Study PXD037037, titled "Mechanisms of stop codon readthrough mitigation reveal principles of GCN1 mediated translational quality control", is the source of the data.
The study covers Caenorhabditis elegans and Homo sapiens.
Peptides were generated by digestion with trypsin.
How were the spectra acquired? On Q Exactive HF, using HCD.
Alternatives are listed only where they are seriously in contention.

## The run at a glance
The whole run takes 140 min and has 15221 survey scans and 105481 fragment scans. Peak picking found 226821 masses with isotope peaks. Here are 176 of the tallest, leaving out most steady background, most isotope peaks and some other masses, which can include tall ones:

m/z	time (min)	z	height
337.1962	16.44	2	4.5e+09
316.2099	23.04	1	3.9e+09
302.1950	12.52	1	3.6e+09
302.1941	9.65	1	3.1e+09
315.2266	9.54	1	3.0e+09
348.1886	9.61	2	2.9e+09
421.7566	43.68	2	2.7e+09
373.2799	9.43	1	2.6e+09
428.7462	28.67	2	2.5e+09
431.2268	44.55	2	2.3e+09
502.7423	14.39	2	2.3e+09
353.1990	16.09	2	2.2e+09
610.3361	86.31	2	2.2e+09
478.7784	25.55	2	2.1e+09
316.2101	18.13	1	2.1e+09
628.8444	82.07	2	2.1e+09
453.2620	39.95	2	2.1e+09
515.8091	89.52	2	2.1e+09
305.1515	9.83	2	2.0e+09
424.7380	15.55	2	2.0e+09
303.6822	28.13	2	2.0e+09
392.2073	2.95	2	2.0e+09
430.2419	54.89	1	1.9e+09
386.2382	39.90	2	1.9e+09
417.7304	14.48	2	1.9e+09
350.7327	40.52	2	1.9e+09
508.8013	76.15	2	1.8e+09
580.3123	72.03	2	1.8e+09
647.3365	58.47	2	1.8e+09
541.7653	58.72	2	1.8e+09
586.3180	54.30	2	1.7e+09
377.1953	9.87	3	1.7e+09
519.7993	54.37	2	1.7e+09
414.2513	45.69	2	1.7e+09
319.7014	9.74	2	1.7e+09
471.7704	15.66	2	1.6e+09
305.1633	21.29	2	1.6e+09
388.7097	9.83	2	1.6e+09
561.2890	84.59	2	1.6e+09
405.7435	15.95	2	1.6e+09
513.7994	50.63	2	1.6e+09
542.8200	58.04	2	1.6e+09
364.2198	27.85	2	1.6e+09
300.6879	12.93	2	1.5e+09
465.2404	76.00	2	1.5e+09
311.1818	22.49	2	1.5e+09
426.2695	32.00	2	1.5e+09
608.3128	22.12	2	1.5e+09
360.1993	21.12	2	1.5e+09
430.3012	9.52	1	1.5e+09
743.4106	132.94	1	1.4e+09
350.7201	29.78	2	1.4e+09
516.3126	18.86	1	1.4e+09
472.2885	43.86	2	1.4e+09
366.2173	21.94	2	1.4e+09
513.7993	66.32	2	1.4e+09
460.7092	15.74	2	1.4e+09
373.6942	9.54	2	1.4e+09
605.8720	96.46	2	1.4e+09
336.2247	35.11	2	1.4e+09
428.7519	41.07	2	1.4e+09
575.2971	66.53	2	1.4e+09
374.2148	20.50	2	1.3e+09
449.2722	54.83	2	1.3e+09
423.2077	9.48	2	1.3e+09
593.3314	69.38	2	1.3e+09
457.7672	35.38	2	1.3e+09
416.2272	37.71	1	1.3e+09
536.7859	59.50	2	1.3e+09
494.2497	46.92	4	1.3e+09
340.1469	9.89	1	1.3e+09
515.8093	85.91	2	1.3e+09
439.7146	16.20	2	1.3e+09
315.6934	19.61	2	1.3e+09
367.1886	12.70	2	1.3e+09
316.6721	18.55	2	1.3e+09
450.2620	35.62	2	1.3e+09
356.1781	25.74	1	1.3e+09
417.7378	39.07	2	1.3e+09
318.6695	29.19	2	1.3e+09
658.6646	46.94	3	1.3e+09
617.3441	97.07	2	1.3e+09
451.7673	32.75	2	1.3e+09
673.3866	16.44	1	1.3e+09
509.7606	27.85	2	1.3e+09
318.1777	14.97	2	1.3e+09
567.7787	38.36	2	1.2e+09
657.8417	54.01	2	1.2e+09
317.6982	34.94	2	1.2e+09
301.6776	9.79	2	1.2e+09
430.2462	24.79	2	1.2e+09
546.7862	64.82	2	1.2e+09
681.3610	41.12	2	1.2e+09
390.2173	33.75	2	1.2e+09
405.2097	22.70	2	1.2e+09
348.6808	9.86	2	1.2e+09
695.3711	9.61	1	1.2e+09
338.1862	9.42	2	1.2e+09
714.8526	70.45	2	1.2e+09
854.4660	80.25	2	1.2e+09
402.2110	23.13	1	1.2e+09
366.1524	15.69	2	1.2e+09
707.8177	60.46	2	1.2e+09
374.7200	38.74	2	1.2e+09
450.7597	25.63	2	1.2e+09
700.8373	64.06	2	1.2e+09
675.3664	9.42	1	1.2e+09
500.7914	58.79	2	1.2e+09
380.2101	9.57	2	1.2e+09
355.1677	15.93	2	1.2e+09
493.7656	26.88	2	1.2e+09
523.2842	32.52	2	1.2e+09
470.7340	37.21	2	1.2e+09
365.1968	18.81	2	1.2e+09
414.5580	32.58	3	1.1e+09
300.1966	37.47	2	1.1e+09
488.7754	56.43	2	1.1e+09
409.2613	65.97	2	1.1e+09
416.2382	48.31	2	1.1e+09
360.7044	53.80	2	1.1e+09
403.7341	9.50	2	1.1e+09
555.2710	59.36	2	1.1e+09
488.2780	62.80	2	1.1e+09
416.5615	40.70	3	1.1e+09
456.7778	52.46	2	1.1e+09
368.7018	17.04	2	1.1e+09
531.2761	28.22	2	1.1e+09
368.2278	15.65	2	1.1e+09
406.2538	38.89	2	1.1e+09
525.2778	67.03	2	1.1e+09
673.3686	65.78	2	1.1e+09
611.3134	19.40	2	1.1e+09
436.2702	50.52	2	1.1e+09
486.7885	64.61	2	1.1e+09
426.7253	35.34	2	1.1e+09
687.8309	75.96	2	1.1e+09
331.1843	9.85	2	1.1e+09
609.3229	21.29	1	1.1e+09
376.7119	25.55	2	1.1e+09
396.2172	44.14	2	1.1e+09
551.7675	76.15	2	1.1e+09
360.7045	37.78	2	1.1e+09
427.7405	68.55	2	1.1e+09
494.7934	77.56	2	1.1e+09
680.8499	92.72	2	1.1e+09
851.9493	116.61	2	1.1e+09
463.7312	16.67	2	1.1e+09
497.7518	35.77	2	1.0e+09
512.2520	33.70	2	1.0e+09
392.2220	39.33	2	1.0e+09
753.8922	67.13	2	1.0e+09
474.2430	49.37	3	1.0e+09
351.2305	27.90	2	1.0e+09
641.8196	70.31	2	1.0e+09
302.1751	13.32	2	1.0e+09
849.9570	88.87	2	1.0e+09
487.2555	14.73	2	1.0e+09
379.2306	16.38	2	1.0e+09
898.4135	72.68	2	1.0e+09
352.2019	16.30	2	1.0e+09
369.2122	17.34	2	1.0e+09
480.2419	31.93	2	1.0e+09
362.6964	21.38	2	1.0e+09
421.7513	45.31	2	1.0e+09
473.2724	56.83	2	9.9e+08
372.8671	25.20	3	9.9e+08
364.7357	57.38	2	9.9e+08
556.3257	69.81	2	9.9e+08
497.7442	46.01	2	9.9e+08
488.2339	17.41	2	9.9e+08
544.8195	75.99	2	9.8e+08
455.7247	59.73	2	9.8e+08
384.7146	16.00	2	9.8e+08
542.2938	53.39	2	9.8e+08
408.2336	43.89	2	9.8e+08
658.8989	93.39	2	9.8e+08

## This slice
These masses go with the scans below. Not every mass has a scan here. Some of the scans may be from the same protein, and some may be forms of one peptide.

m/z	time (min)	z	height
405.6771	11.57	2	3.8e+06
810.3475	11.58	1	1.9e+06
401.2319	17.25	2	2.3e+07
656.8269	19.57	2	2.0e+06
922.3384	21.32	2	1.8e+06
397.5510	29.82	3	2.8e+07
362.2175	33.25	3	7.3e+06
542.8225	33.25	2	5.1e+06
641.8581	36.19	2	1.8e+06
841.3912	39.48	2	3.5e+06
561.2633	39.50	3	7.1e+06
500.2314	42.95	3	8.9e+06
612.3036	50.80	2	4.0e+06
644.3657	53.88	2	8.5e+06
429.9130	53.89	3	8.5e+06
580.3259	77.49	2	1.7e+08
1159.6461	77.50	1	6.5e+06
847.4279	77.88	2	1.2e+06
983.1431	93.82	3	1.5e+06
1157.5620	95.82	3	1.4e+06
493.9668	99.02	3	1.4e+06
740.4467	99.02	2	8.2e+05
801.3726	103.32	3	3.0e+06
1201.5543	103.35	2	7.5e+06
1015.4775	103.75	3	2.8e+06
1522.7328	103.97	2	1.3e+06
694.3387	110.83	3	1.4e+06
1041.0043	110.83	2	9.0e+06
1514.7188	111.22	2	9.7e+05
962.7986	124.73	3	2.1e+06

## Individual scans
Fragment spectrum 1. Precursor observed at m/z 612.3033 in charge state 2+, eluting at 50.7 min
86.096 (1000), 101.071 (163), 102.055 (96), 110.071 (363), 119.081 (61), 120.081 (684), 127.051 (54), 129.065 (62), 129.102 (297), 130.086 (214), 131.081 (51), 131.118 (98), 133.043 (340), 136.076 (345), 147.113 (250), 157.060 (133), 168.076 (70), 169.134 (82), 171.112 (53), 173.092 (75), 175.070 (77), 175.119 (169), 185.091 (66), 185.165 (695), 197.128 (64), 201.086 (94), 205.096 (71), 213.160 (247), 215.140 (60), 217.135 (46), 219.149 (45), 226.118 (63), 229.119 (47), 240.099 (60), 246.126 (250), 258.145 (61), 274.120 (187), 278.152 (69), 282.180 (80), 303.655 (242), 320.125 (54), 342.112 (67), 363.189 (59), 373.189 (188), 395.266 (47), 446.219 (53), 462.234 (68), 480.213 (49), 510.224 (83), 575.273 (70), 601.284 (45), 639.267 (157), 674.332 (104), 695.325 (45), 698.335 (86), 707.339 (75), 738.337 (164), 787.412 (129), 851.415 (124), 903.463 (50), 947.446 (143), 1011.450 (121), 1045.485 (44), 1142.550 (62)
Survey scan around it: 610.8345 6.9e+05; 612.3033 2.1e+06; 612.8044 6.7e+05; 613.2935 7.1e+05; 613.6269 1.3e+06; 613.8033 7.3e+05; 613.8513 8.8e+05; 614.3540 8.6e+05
Putative peptide: VLC[+57.0215]LVEM[+15.9949]SEK
Match probability: 99%
Ion assignments: 86.096 imm(L/I); 102.055 imm(E); 129.102 y1-H2O; 130.086 y1-NH3; 133.043 imm(C(cam)); 147.113 y1; 185.165 a2; 213.160 b2; 258.145 y2-H2O; 363.189 y3; 373.189 b3; 510.224 y4; 639.267 y5; 674.332 y6-CH4SO; 738.337 y6; 851.415 y7; 947.446 y8-CH4SO; 1011.450 y8

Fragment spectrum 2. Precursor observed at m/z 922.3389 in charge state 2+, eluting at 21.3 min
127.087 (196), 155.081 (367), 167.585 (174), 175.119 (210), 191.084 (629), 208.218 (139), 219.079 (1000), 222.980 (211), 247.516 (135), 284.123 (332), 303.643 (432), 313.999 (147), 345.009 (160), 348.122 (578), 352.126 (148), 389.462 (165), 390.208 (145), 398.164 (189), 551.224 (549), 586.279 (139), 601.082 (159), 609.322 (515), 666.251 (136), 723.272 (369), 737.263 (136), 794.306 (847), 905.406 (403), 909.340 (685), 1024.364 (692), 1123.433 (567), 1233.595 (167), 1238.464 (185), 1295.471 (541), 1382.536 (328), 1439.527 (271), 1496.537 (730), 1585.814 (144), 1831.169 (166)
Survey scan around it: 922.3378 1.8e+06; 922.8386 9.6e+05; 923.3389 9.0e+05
Putative peptide: unassigned

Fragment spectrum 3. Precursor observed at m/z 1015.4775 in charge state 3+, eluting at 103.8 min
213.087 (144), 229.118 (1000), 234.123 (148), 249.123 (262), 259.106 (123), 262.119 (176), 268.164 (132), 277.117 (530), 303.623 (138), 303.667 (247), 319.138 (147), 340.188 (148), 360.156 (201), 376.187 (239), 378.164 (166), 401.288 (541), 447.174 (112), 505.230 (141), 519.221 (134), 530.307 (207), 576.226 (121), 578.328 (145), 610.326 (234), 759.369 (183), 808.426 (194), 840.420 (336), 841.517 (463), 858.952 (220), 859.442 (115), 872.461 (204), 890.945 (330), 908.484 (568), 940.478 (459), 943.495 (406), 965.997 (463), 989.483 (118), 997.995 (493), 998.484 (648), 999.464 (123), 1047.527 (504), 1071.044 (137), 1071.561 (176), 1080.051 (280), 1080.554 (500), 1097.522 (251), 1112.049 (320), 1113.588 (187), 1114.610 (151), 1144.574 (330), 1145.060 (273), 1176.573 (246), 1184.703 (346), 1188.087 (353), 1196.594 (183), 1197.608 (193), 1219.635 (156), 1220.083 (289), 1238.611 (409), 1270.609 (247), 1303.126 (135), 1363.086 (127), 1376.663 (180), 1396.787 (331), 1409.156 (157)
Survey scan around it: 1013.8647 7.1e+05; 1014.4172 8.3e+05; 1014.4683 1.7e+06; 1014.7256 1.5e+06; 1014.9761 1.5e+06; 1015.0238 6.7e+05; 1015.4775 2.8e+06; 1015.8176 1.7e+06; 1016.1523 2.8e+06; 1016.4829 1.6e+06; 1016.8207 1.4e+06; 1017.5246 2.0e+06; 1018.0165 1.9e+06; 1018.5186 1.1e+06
Putative peptide: VEFETSEEVDVTPTFDTM[+15.9949]GLREDLLR
Match probability: 90%
Ion assignments: 229.118 b2; 360.156 int. FET-H2O; 376.187 b3; 378.164 int. FET; 401.288 y3; 447.174 int. ETSE; 505.230 b4; 578.328 y10-CH4SO²⁺; 610.326 y10²⁺; 808.426 y14-CH4SO²⁺; 840.420 y14²⁺; 858.952 y15-CH4SO²⁺; 890.945 y15²⁺; 908.484 y16-CH4SO²⁺; 940.478 y16²⁺; 965.997 y17-CH4SO²⁺; 989.483 y17-NH3²⁺; 997.995 y17²⁺; 1047.527 y18²⁺; 1080.051 y19-CH4SO²⁺; 1080.554 y19-CH4SO²⁺ 13C; 1112.049 y19²⁺; 1144.574 y20-CH4SO²⁺; 1176.573 y20²⁺; 1188.087 y21-CH4SO²⁺; 1219.635 y10; 1220.083 y21²⁺; 1238.611 y22-CH4SO²⁺; 1270.609 y22²⁺

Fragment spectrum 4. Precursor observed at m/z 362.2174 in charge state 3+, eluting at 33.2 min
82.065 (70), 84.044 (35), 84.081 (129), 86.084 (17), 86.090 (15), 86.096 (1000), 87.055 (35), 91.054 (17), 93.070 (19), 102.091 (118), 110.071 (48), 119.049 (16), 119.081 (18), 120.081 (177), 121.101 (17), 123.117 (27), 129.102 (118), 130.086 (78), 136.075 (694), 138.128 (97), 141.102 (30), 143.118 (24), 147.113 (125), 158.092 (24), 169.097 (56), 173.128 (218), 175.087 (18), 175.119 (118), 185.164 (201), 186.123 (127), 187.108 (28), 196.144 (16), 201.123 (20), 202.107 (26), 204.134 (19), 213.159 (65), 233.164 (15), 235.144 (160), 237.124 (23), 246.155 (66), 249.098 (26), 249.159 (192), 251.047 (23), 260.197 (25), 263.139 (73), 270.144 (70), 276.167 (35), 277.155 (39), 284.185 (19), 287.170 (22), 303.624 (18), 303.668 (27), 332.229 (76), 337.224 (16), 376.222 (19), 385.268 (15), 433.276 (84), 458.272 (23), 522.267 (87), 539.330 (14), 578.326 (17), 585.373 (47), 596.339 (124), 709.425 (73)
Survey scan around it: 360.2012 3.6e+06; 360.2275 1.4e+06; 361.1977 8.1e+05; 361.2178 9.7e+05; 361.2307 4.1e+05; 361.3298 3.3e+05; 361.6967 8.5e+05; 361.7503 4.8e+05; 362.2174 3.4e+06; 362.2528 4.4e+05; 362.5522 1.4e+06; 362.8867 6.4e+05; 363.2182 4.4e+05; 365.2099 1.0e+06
Putative peptide: IVYLYTK[+57.0215]K
Match probability: 75%
Ion assignments: 84.081 imm(K-NH3); 86.096 imm(L/I); 129.102 y1-H2O; 130.086 y1-NH3; 136.075 imm(Y); 147.113 y1; 185.164 a2; 213.159 b2; 235.144 int. VY-CO; 249.159 int. YL-CO; 263.139 int. VY; 277.155 int. YL; 287.170 int. TK[+57.0215]; 332.229 y2; 376.222 b3; 433.276 y3; 578.326 y4-H2O; 596.339 y4; 709.425 y5

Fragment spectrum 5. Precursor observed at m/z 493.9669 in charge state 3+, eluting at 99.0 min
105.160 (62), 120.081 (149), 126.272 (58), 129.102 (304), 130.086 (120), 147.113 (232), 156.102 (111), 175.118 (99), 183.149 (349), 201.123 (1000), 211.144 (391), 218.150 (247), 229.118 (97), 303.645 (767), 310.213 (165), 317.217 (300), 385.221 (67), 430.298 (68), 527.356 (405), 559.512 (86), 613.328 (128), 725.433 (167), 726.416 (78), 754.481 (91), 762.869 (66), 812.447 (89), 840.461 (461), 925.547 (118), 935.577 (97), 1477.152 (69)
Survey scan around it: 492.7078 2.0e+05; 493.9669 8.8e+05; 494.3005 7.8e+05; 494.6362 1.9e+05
Putative peptide: DIIRDLGGLPIVAK
Match probability: 99%
Ion assignments: 129.102 y1-H2O; 130.086 y1-NH3; 147.113 y1; 183.149 int. LP-CO; 201.123 a2; 211.144 int. LP; 218.150 y2; 229.118 b2; 310.213 int. PIV; 317.217 y3; 385.221 int. IRD; 430.298 y4; 527.356 y5; 613.328 b5; 726.416 b6; 754.481 y8; 840.461 b8

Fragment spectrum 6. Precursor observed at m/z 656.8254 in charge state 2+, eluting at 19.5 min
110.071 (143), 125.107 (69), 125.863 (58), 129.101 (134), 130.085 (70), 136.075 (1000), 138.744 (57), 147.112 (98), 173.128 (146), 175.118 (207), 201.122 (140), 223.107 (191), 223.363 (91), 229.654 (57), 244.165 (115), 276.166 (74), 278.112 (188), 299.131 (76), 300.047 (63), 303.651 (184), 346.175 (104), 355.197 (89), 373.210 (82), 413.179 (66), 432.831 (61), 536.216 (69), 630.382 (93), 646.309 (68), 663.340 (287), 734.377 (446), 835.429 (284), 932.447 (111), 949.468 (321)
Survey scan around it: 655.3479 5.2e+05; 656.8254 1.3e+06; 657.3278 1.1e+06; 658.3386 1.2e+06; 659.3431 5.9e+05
Putative peptide: LSYNTASNK[+58.0055]TR
Match probability: 70%
Ion assignments: 136.075 imm(Y); 173.128 a2; 175.118 y1; 201.122 b2; 276.166 y2; 278.112 int. YN; 346.175 b3-H2O; 646.309 y5-NH3; 663.340 y5; 734.377 y6; 835.429 y7; 932.447 y8-NH3; 949.468 y8

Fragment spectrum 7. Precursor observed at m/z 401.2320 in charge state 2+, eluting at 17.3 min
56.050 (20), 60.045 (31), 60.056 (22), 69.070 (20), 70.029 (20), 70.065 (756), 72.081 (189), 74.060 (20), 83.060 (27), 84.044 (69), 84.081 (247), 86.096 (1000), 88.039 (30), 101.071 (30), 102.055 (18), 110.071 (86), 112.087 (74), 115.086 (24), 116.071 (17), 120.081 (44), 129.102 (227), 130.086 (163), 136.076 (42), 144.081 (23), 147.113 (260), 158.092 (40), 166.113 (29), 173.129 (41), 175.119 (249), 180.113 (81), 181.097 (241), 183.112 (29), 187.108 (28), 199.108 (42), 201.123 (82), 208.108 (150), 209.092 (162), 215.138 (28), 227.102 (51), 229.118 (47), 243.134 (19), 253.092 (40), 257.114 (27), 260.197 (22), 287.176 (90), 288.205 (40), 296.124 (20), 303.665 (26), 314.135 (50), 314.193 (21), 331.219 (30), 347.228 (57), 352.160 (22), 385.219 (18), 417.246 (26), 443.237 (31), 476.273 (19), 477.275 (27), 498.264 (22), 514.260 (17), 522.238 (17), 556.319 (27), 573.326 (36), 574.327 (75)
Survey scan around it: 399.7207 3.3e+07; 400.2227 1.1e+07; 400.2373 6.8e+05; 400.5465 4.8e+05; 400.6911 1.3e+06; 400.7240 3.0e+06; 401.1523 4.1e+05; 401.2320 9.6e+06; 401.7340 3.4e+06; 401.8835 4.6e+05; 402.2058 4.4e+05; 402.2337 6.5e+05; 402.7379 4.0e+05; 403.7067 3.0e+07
Putative peptide: KAGQELR
Match probability: 75%
Ion assignments: 84.044 imm(E-H2O); 84.081 imm(K-NH3); 86.096 imm(L/I); 101.071 imm(Q); 102.055 imm(E); 112.087 imm(R-NH3); 158.092 y1-NH3; 175.119 y1; 183.112 b2-NH3; 288.205 y2; 385.219 b4; 417.246 y3; 514.260 b5

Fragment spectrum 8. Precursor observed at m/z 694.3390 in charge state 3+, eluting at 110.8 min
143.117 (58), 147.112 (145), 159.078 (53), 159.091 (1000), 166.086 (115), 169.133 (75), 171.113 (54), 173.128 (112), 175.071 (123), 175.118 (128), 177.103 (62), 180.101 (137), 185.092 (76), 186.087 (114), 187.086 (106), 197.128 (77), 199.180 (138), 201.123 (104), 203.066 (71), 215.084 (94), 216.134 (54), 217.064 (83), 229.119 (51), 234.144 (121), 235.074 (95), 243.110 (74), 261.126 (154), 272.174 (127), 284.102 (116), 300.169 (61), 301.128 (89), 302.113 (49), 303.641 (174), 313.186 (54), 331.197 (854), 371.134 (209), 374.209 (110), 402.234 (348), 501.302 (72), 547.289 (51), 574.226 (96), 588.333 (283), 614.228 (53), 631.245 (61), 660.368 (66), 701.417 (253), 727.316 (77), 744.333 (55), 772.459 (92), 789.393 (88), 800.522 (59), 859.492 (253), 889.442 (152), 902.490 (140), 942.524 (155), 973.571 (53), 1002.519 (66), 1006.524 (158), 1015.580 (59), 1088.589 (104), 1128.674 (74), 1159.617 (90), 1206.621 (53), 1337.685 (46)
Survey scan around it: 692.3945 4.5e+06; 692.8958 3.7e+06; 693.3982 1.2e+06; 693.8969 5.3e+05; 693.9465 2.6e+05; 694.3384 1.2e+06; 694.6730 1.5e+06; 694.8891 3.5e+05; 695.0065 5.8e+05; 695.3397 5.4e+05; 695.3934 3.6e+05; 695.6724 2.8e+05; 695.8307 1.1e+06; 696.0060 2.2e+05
Putative peptide: DSWNAGIMTVM[+15.9949]SALSVAPSK
Match probability: 98%
Ion assignments: 143.117 int. GI-CO; 147.112 y1; 159.078 int. SA; 159.091 imm(W); 171.113 int. GI; 173.128 int. TV-CO; 175.071 a2; 185.092 int. PS; 186.087 int. NA; 201.123 int. TV; 203.066 b2; 216.134 y2-H2O; 217.064 int. M[+15.9949]S-H2O; 234.144 y2; 235.074 int. M[+15.9949]S; 243.110 int. NAG; 301.128 int. WN; 313.186 y3-H2O; 331.197 y3; 371.134 b3-H2O; 402.234 y4; 501.302 y5; 574.226 b5; 588.333 y6; 631.245 b6; 701.417 y7; 744.333 b7; 772.459 y8; 859.492 y9; 942.524 y10-CH4SO; 1006.524 y10; 1337.685 y13

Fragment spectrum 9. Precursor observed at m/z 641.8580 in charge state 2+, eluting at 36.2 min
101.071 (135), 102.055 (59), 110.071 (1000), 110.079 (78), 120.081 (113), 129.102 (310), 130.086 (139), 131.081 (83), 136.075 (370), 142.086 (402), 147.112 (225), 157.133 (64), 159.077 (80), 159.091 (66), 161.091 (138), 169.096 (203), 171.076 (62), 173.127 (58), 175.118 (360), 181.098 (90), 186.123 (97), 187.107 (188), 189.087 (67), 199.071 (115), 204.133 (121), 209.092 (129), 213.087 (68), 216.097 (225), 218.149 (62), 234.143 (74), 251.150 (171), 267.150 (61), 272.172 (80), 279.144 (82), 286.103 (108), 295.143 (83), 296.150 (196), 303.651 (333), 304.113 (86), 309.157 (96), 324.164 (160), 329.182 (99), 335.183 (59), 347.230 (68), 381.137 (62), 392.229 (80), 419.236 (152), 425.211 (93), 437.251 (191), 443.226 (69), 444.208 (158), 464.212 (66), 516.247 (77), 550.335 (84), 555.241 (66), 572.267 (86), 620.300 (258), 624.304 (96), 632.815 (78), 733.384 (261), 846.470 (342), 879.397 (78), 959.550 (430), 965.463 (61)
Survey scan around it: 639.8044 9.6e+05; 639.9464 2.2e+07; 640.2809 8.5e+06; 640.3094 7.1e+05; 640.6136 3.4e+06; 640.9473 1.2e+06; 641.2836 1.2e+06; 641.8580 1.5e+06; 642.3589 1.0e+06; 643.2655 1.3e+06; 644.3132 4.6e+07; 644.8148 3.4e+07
Putative peptide: K[+58.0055]HLLIGVSSDR
Match probability: 75%
Ion assignments: 110.071 imm(H); 175.118 y1; 324.164 b2; 419.236 b3-H2O; 437.251 b3; 464.212 y4; 550.335 b4; 620.300 y6; 733.384 y7; 846.470 y8; 959.550 y9

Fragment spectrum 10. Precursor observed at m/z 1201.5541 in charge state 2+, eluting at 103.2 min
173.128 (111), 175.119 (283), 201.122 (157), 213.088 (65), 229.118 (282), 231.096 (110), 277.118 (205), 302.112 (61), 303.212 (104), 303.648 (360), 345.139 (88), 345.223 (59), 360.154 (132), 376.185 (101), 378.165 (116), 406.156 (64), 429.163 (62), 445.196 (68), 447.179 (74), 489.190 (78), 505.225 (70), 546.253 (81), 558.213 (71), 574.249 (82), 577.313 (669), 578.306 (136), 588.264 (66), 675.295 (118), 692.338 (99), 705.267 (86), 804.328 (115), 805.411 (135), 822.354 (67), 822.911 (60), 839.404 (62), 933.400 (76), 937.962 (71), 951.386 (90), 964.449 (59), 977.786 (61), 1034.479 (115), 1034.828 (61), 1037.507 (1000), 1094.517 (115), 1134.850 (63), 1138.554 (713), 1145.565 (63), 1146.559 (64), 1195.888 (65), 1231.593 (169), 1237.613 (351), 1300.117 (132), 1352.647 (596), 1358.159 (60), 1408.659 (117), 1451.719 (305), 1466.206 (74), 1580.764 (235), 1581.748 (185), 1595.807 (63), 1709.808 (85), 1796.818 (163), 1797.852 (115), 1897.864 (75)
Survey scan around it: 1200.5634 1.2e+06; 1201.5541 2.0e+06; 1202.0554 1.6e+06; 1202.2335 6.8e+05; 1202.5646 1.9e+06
Relative to scan 3, this peptide measures about 642.32 Da lighter. The peaks in common include that scan's b2, b3 and b4. Shifted by that mass: scan 3's y10 to 577.313 (y5 here).
Putative peptide: VEFETSEEVDVTPTFDTMGLR
Match probability: 99%
Ion assignments: 175.119 y1; 201.122 a2; 213.088 int. ET-H2O; 229.118 b2; 231.096 int. ET; 277.118 int. EF; 345.223 y3; 360.154 int. FET-H2O; 376.185 b3; 378.165 int. FET; 505.225 b4; 577.313 y5; 588.264 b5-H2O; 675.295 b6-H2O; 692.338 y6; 804.328 b7-H2O; 822.354 b7; 839.404 y7; 951.386 b8; 1037.507 y9; 1138.554 y10; 1237.613 y11; 1352.647 y12; 1451.719 y13; 1580.764 y14; 1709.808 y15; 1796.818 y16; 1897.864 y17

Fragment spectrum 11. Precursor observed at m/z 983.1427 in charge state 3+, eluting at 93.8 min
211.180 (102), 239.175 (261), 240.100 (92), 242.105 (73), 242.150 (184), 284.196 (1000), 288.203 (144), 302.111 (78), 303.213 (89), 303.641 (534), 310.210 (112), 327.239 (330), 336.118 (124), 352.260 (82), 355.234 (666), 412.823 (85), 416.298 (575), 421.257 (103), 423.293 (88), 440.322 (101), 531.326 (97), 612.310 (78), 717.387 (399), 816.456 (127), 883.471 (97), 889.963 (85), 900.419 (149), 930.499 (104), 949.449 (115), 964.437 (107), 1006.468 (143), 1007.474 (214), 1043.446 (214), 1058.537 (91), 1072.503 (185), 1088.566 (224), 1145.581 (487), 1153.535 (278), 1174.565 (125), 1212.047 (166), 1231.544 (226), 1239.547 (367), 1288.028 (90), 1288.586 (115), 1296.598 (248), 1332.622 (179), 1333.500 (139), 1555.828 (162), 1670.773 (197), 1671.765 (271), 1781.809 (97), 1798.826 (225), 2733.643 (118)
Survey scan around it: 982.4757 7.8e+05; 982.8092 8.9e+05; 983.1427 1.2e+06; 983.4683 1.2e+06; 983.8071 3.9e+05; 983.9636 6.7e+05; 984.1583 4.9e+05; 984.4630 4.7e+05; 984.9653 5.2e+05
Putative peptide: GLLALGDYMNVQCHACIGGTNVGEDIRK
Match probability: 90%
Ion assignments: 242.150 int. ALG; 284.196 b3; 303.213 y2; 327.239 a4; 336.118 int. GDY; 355.234 b4; 416.298 y3; 531.326 y4; 717.387 y6; 816.456 y7; 930.499 y8; 1007.474 y19²⁺; 1088.566 y10; 1145.581 y11; 1212.047 y22²⁺; 1231.544 y23-H2O²⁺; 1288.586 y24-NH3²⁺; 1332.622 y25²⁺

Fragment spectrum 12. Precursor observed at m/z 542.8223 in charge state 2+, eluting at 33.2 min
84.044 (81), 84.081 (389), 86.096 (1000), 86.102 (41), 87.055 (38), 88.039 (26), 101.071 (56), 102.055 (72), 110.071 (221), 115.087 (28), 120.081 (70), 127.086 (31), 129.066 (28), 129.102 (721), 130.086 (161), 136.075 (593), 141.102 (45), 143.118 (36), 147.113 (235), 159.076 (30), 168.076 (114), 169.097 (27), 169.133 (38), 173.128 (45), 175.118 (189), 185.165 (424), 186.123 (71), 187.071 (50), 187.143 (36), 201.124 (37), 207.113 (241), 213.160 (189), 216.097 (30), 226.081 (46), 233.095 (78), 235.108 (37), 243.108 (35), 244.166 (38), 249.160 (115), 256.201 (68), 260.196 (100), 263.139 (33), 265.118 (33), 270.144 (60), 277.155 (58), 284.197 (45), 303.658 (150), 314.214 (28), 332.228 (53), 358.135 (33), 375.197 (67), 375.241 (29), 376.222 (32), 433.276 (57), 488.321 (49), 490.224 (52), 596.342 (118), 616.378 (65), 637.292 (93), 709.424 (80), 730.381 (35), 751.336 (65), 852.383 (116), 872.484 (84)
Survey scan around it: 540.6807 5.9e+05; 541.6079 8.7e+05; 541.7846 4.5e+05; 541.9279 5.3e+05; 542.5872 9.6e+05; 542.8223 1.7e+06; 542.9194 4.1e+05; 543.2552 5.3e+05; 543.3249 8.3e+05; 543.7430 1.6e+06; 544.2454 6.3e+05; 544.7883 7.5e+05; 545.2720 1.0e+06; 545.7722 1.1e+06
Putative peptide: IVYLYTK[+57.0215]K
Match probability: 90%
Ion assignments: 84.081 imm(K-NH3); 86.096 imm(L/I); 129.102 y1-H2O; 130.086 y1-NH3; 136.075 imm(Y); 147.113 y1; 185.165 a2; 213.160 b2; 249.160 int. YL-CO; 263.139 int. VY; 265.118 int. YT; 277.155 int. YL; 332.228 y2; 376.222 b3; 433.276 y3; 596.342 y4; 709.424 y5; 872.484 y6

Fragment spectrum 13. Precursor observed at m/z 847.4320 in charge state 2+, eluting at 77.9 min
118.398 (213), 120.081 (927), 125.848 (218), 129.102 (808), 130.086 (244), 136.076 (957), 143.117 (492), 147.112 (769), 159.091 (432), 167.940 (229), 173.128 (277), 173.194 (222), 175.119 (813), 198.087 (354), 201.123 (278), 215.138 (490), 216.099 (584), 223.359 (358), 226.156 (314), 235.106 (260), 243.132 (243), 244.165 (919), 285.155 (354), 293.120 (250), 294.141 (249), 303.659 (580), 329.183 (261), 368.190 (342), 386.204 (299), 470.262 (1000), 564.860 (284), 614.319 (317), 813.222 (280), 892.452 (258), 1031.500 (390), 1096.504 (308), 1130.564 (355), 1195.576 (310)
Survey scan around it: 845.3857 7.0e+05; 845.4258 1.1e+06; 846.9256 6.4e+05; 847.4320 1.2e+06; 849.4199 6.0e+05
Putative peptide: not identified

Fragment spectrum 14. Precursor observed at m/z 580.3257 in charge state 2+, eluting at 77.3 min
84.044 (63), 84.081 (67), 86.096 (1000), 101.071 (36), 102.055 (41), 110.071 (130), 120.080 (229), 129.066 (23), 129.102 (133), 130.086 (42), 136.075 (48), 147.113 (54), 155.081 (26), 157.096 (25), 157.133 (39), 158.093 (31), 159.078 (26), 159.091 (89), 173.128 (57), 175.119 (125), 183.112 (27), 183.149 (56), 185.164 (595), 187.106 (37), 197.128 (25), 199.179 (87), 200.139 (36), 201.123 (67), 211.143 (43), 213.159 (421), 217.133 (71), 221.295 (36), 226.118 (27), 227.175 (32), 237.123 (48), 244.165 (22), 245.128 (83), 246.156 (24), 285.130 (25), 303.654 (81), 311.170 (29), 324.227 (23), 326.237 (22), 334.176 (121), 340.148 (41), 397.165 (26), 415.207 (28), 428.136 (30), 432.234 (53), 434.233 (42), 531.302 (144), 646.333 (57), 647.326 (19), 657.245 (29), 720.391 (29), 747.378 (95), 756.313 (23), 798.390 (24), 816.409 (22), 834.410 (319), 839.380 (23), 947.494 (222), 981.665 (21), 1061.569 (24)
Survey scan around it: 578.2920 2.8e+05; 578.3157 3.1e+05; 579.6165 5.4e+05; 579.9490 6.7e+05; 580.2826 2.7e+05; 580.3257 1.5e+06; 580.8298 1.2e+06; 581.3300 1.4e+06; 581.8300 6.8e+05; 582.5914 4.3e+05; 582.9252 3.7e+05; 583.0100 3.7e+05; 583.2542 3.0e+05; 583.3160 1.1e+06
Putative peptide: VLISTDVWAR
Match probability: 99%
Ion assignments: 86.096 imm(L/I); 158.093 y1-NH3; 159.091 imm(W); 173.128 int. IS-CO; 175.119 y1; 183.112 int. IS-H2O; 185.164 a2; 199.179 int. LI-CO; 201.123 int. IS; 213.159 b2; 227.175 int. LI; 246.156 y2; 415.207 y3-NH3; 432.234 y3; 531.302 y4; 646.333 y5; 747.378 y6; 834.410 y7; 947.494 y8

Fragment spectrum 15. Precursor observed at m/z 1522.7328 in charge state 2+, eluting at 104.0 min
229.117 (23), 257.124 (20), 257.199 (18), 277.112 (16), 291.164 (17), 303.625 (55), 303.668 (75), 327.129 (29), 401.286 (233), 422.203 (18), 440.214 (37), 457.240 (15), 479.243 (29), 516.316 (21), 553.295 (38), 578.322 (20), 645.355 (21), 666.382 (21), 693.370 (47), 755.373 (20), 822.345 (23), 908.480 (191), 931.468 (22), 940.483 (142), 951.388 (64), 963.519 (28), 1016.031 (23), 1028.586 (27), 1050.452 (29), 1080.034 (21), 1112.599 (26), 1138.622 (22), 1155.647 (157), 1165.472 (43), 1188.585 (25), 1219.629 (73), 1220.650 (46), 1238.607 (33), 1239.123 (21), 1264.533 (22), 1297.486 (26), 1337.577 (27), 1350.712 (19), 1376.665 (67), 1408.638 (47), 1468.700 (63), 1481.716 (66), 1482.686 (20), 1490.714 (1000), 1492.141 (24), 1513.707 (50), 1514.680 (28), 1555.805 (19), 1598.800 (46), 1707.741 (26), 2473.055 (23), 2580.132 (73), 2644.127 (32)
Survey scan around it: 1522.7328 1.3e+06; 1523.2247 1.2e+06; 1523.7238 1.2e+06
Same neutral mass as scan 3, in a different charge state and at about the same time. Recurring here: that scan's b2, y3, y10 and y16²⁺.
Putative peptide: VEFETSEEVDVTPTFDTM[+15.9949]GLREDLLR
Match probability: 90%
Ion assignments: 229.117 b2; 401.286 y3; 516.316 y4; 645.355 y5; 822.345 b7; 908.480 y16-CH4SO²⁺; 931.468 y16-H2O²⁺; 940.483 y16²⁺; 951.388 b8; 1050.452 b9; 1165.472 b10; 1219.629 y10; 1264.533 b11; 1376.665 y24-CH4SO²⁺; 1408.638 y24²⁺; 1481.716 y12; 1490.714 prec-CH4SO²⁺; 1513.707 prec-H2O²⁺; 2580.132 b23-CH4SO; 2644.127 b23

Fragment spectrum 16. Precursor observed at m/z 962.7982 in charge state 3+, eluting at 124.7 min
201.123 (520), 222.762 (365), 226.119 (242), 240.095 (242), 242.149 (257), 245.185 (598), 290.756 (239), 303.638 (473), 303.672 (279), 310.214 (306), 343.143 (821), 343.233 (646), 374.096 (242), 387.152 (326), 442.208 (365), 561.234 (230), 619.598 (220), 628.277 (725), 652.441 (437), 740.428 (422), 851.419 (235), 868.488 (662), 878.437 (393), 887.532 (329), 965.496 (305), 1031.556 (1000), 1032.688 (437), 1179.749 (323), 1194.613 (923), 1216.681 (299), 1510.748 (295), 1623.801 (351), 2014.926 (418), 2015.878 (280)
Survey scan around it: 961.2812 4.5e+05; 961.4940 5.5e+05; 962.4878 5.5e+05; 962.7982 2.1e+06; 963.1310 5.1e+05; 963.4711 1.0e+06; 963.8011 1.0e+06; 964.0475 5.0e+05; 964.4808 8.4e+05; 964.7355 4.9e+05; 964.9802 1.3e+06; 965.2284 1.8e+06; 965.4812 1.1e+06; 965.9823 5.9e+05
Putative peptide: ILRDIEQYYSTQIDEM[+15.9949]PMNVADLI
Match probability: 60%
Not ruled out: ILRDIEQYYSTQIDEMPM[+15.9949]NVADLI - 30%
The site of the modification is ambiguous.
Ion assignments, assuming the first: 245.185 y2; 343.143 int. PMN; 442.208 int. PMNV; 628.277 int. PMNVAD; 740.428 b6; 868.488 b7; 1031.556 b8; 1194.613 b9; 1510.748 b12; 2014.926 b16

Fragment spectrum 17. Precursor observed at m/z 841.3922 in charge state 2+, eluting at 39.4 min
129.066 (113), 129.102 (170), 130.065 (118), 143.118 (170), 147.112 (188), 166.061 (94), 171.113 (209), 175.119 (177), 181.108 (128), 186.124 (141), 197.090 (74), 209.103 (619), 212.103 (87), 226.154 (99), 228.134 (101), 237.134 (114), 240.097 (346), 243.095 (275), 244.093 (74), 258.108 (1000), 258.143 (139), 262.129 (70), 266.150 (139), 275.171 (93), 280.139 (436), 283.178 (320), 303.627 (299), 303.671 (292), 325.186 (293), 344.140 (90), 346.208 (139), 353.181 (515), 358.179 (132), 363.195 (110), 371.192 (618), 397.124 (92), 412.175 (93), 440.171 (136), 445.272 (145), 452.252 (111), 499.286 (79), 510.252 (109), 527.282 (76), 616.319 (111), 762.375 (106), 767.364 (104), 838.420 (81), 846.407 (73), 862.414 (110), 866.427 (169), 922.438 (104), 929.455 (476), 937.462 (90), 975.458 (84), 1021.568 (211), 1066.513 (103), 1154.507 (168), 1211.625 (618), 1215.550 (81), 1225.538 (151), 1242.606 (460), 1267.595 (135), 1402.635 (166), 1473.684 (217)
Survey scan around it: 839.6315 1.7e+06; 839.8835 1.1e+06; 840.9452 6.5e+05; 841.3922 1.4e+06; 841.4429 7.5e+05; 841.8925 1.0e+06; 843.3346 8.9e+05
Putative peptide: AHAC[+57.0215]PAVEETPMNVR
Match probability: 99%
Ion assignments: 175.119 y1; 181.108 a2; 209.103 b2; 262.129 b3-H2O; 280.139 b3; 412.175 a4; 440.171 b4; 616.319 y5; 846.407 y7; 975.458 y8; 1242.606 y11; 1402.635 y12; 1473.684 y13

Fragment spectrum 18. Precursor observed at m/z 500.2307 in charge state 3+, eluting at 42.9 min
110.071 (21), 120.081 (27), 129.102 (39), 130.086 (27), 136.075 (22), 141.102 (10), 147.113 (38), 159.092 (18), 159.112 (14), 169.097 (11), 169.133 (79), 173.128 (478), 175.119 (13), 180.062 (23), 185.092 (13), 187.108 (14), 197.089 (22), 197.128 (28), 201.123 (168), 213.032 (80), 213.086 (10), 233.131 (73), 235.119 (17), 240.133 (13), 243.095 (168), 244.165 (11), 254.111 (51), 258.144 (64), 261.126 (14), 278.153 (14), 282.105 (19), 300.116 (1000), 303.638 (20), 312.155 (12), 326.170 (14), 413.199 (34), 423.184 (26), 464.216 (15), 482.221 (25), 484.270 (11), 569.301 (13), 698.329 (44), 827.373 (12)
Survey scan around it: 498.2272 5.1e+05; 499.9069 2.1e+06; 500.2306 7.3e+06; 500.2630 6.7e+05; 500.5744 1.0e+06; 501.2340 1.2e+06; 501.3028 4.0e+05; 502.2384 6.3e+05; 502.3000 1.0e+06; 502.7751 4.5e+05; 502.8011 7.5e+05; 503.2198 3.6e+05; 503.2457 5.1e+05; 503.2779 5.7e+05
Putative peptide: none found

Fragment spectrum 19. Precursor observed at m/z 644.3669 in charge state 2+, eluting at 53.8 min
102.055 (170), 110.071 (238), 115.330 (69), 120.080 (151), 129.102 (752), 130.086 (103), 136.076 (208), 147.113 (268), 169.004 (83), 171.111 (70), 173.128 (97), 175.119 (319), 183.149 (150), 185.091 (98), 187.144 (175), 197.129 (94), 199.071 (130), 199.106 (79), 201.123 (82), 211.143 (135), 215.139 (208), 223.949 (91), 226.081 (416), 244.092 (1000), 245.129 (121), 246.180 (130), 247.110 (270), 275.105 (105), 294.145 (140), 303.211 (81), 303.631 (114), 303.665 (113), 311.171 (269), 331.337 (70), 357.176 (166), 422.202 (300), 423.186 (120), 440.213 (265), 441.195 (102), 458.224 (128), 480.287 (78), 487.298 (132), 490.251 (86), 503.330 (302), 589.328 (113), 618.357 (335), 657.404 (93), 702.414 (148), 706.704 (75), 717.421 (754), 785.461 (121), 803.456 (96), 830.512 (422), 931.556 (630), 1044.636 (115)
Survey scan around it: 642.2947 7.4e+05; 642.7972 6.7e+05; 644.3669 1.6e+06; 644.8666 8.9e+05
Putative peptide: ENITIVDISRK
Match probability: 99%
Ion assignments: 102.055 a1; 129.102 y1-H2O; 130.086 y1-NH3; 147.113 y1; 173.128 int. IS-CO; 187.144 int. IT-CO; 197.129 int. IT-H2O; 201.123 int. IS; 215.139 int. IT; 226.081 b2-H2O; 244.092 b2; 303.211 y2; 357.176 b3; 440.213 b4-H2O; 441.195 b4-NH3; 458.224 b4; 503.330 y4; 618.357 y5; 717.421 y6; 830.512 y7; 931.556 y8; 1044.636 y9

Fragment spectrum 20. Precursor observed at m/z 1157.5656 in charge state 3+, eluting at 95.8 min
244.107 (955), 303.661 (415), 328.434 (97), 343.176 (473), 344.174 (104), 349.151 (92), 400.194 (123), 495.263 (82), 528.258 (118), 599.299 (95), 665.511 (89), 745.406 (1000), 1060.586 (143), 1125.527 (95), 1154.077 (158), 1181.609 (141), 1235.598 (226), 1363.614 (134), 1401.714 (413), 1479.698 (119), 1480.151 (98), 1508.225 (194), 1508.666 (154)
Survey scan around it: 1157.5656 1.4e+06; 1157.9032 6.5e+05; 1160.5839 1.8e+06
Putative peptide: GWVLGPNNYYSFASQQ[+0.9840]QKPEDTTIPSTELAK
Match probability: 30%
Not ruled out: GWVLGPNNYYSFASQ[+0.9840]QQKPEDTTIPSTELAK - 30%; GWVLGPNNYYSFASQQQ[+0.9840]KPEDTTIPSTELAK - 25%
The site of the modification is ambiguous.
Ion assignments, assuming the first: 244.107 b2; 343.176 b3; 599.299 int. PSTELA; 745.406 y7; 1060.586 y10; 1154.077 y21²⁺; 1235.598 y22²⁺; 1401.714 y13; 1479.698 y26²⁺

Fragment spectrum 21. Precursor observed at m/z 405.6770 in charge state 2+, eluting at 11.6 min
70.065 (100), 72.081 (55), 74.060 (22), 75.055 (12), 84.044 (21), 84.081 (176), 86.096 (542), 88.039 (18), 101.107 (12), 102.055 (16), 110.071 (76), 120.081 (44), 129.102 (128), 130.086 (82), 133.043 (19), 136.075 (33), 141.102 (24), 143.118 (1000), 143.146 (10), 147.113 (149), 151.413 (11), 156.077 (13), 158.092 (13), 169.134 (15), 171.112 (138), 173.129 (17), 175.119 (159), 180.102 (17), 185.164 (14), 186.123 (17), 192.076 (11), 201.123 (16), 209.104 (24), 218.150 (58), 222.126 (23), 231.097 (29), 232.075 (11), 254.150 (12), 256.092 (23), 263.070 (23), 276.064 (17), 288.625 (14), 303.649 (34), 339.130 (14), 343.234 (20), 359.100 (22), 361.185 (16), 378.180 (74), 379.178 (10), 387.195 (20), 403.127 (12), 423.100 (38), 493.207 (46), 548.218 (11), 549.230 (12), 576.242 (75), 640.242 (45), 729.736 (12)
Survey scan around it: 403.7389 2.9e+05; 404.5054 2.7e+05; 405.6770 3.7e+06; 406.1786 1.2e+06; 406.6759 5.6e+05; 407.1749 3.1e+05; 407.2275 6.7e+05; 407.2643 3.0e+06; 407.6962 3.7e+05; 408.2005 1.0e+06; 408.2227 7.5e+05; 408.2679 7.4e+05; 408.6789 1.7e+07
Putative peptide: GLM[+15.9949]DC[+57.0215]AK
Match probability: 99%
Ion assignments: 84.081 imm(K-NH3); 86.096 imm(L/I); 88.039 imm(D); 101.107 imm(K); 129.102 y1-H2O; 130.086 y1-NH3; 133.043 imm(C(cam)); 143.118 a2; 147.113 y1; 171.112 b2; 201.123 y2-NH3; 218.150 y2; 232.075 int. C[+57.0215]A; 254.150 b3-CH4SO; 263.070 int. M[+15.9949]D; 276.064 int. DC[+57.0215]; 378.180 y3; 423.100 int. M[+15.9949]DC[+57.0215]; 493.207 y4; 576.242 y5-CH4SO; 640.242 y5

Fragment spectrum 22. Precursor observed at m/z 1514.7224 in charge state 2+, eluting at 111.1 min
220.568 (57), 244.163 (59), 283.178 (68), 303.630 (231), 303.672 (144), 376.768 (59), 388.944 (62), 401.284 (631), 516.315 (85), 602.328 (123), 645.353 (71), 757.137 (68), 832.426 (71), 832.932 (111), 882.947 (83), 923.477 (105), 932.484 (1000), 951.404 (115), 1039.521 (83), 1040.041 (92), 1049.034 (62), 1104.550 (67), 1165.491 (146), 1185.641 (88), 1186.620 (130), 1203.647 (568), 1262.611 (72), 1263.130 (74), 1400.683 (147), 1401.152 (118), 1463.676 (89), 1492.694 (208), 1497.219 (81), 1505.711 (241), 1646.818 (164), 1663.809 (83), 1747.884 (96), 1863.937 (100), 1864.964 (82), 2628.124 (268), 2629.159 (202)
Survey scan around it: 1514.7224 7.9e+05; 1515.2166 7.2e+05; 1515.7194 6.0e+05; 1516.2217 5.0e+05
Against scan 3, this peptide measures about 15.98 Da lighter. Recurring here: scan 3's y3. Shifted by that mass, divided by the ion's charge: that scan's y10 to 1203.647, y14²⁺ to 832.426, y15²⁺ to 882.947, y16²⁺ to 932.484, y18²⁺ to 1039.521.
Putative peptide: VEFETSEEVDVTPTFDTMGLREDLLR
Match probability: 90%
Ion assignments: 401.284 y3; 516.315 y4; 645.353 y5; 832.426 y14²⁺; 832.932 y14²⁺ 13C; 882.947 y15²⁺; 923.477 y16-H2O²⁺; 932.484 y16²⁺; 951.404 b8; 1039.521 y18²⁺; 1165.491 b10; 1185.641 y10-H2O; 1186.620 y10-NH3; 1203.647 y10; 1262.611 y22²⁺; 1400.683 y24²⁺; 1505.711 prec-H2O²⁺; 1646.818 y14-NH3; 1747.884 y15-NH3; 1863.937 y16; 2628.124 b23

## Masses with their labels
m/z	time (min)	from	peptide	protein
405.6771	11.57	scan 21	GLM[+15.9949]DC[+57.0215]AK	SLC25A19
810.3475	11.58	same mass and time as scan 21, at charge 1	GLM[+15.9949]DC[+57.0215]AK	SLC25A19
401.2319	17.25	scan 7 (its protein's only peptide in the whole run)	KAGQELR (uncertain)	LIX1, if the peptide is right (rests on one peptide)
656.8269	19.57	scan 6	LSYNTASNK[+58.0055]TR (uncertain)	RPL34, if the peptide is right
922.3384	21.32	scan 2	not assigned	-
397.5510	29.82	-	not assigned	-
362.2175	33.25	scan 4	IVYLYTK[+57.0215]K (uncertain)	RPL34, if the peptide is right
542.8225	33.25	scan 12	IVYLYTK[+57.0215]K	RPL34
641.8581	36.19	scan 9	K[+58.0055]HLLIGVSSDR (uncertain)	ATP5F1C, if the peptide is right
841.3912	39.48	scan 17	AHAC[+57.0215]PAVEETPMNVR	GPR50
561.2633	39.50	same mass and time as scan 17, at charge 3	AHAC[+57.0215]PAVEETPMNVR	GPR50
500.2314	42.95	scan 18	not assigned	-
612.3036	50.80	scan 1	VLC[+57.0215]LVEM[+15.9949]SEK	ARMCX3
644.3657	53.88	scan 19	ENITIVDISRK	TMEM126A
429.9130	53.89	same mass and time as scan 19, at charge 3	ENITIVDISRK	TMEM126A
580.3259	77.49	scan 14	VLISTDVWAR	EIF4A3
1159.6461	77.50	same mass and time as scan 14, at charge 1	VLISTDVWAR	EIF4A3
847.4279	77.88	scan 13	not assigned	-
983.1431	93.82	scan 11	GLLALGDYMNVQCHACIGGTNVGEDIRK	EIF4A3
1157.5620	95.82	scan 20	GWVLGPNNYYSFASQQ[+0.9840]QKPEDTTIPSTELAK (site uncertain)	PSMD8
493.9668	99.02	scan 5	DIIRDLGGLPIVAK	ARMCX3
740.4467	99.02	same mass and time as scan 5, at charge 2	DIIRDLGGLPIVAK	ARMCX3
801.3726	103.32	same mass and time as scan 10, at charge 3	VEFETSEEVDVTPTFDTMGLR	EIF4A3
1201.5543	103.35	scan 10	VEFETSEEVDVTPTFDTMGLR	EIF4A3
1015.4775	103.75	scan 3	VEFETSEEVDVTPTFDTM[+15.9949]GLREDLLR	EIF4A3
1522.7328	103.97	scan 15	VEFETSEEVDVTPTFDTM[+15.9949]GLREDLLR	EIF4A3
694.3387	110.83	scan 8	DSWNAGIMTVM[+15.9949]SALSVAPSK	MICOS13
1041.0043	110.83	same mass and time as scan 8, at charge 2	DSWNAGIMTVM[+15.9949]SALSVAPSK	MICOS13
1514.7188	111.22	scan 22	VEFETSEEVDVTPTFDTMGLREDLLR	EIF4A3
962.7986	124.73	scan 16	ILRDIEQYYSTQIDEM[+15.9949]PMNVADLI (site uncertain)	EIF4A3

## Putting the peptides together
- Scans 1 and 5: 2 peptides of Armadillo repeat-containing X-linked protein 3 (ARMCX3, Q9UH62, Homo sapiens). These scans cover residues 126-135 and 157-170 of its 379 residues.
- Scans 3, 10, 11, 14, 15, 16 and 22: 5 peptides of Eukaryotic initiation factor 4A-III (EIF4A3, P38919, Homo sapiens). These scans cover residues 26-51, 125-152, 330-339 and 388-411 of its 411 residues.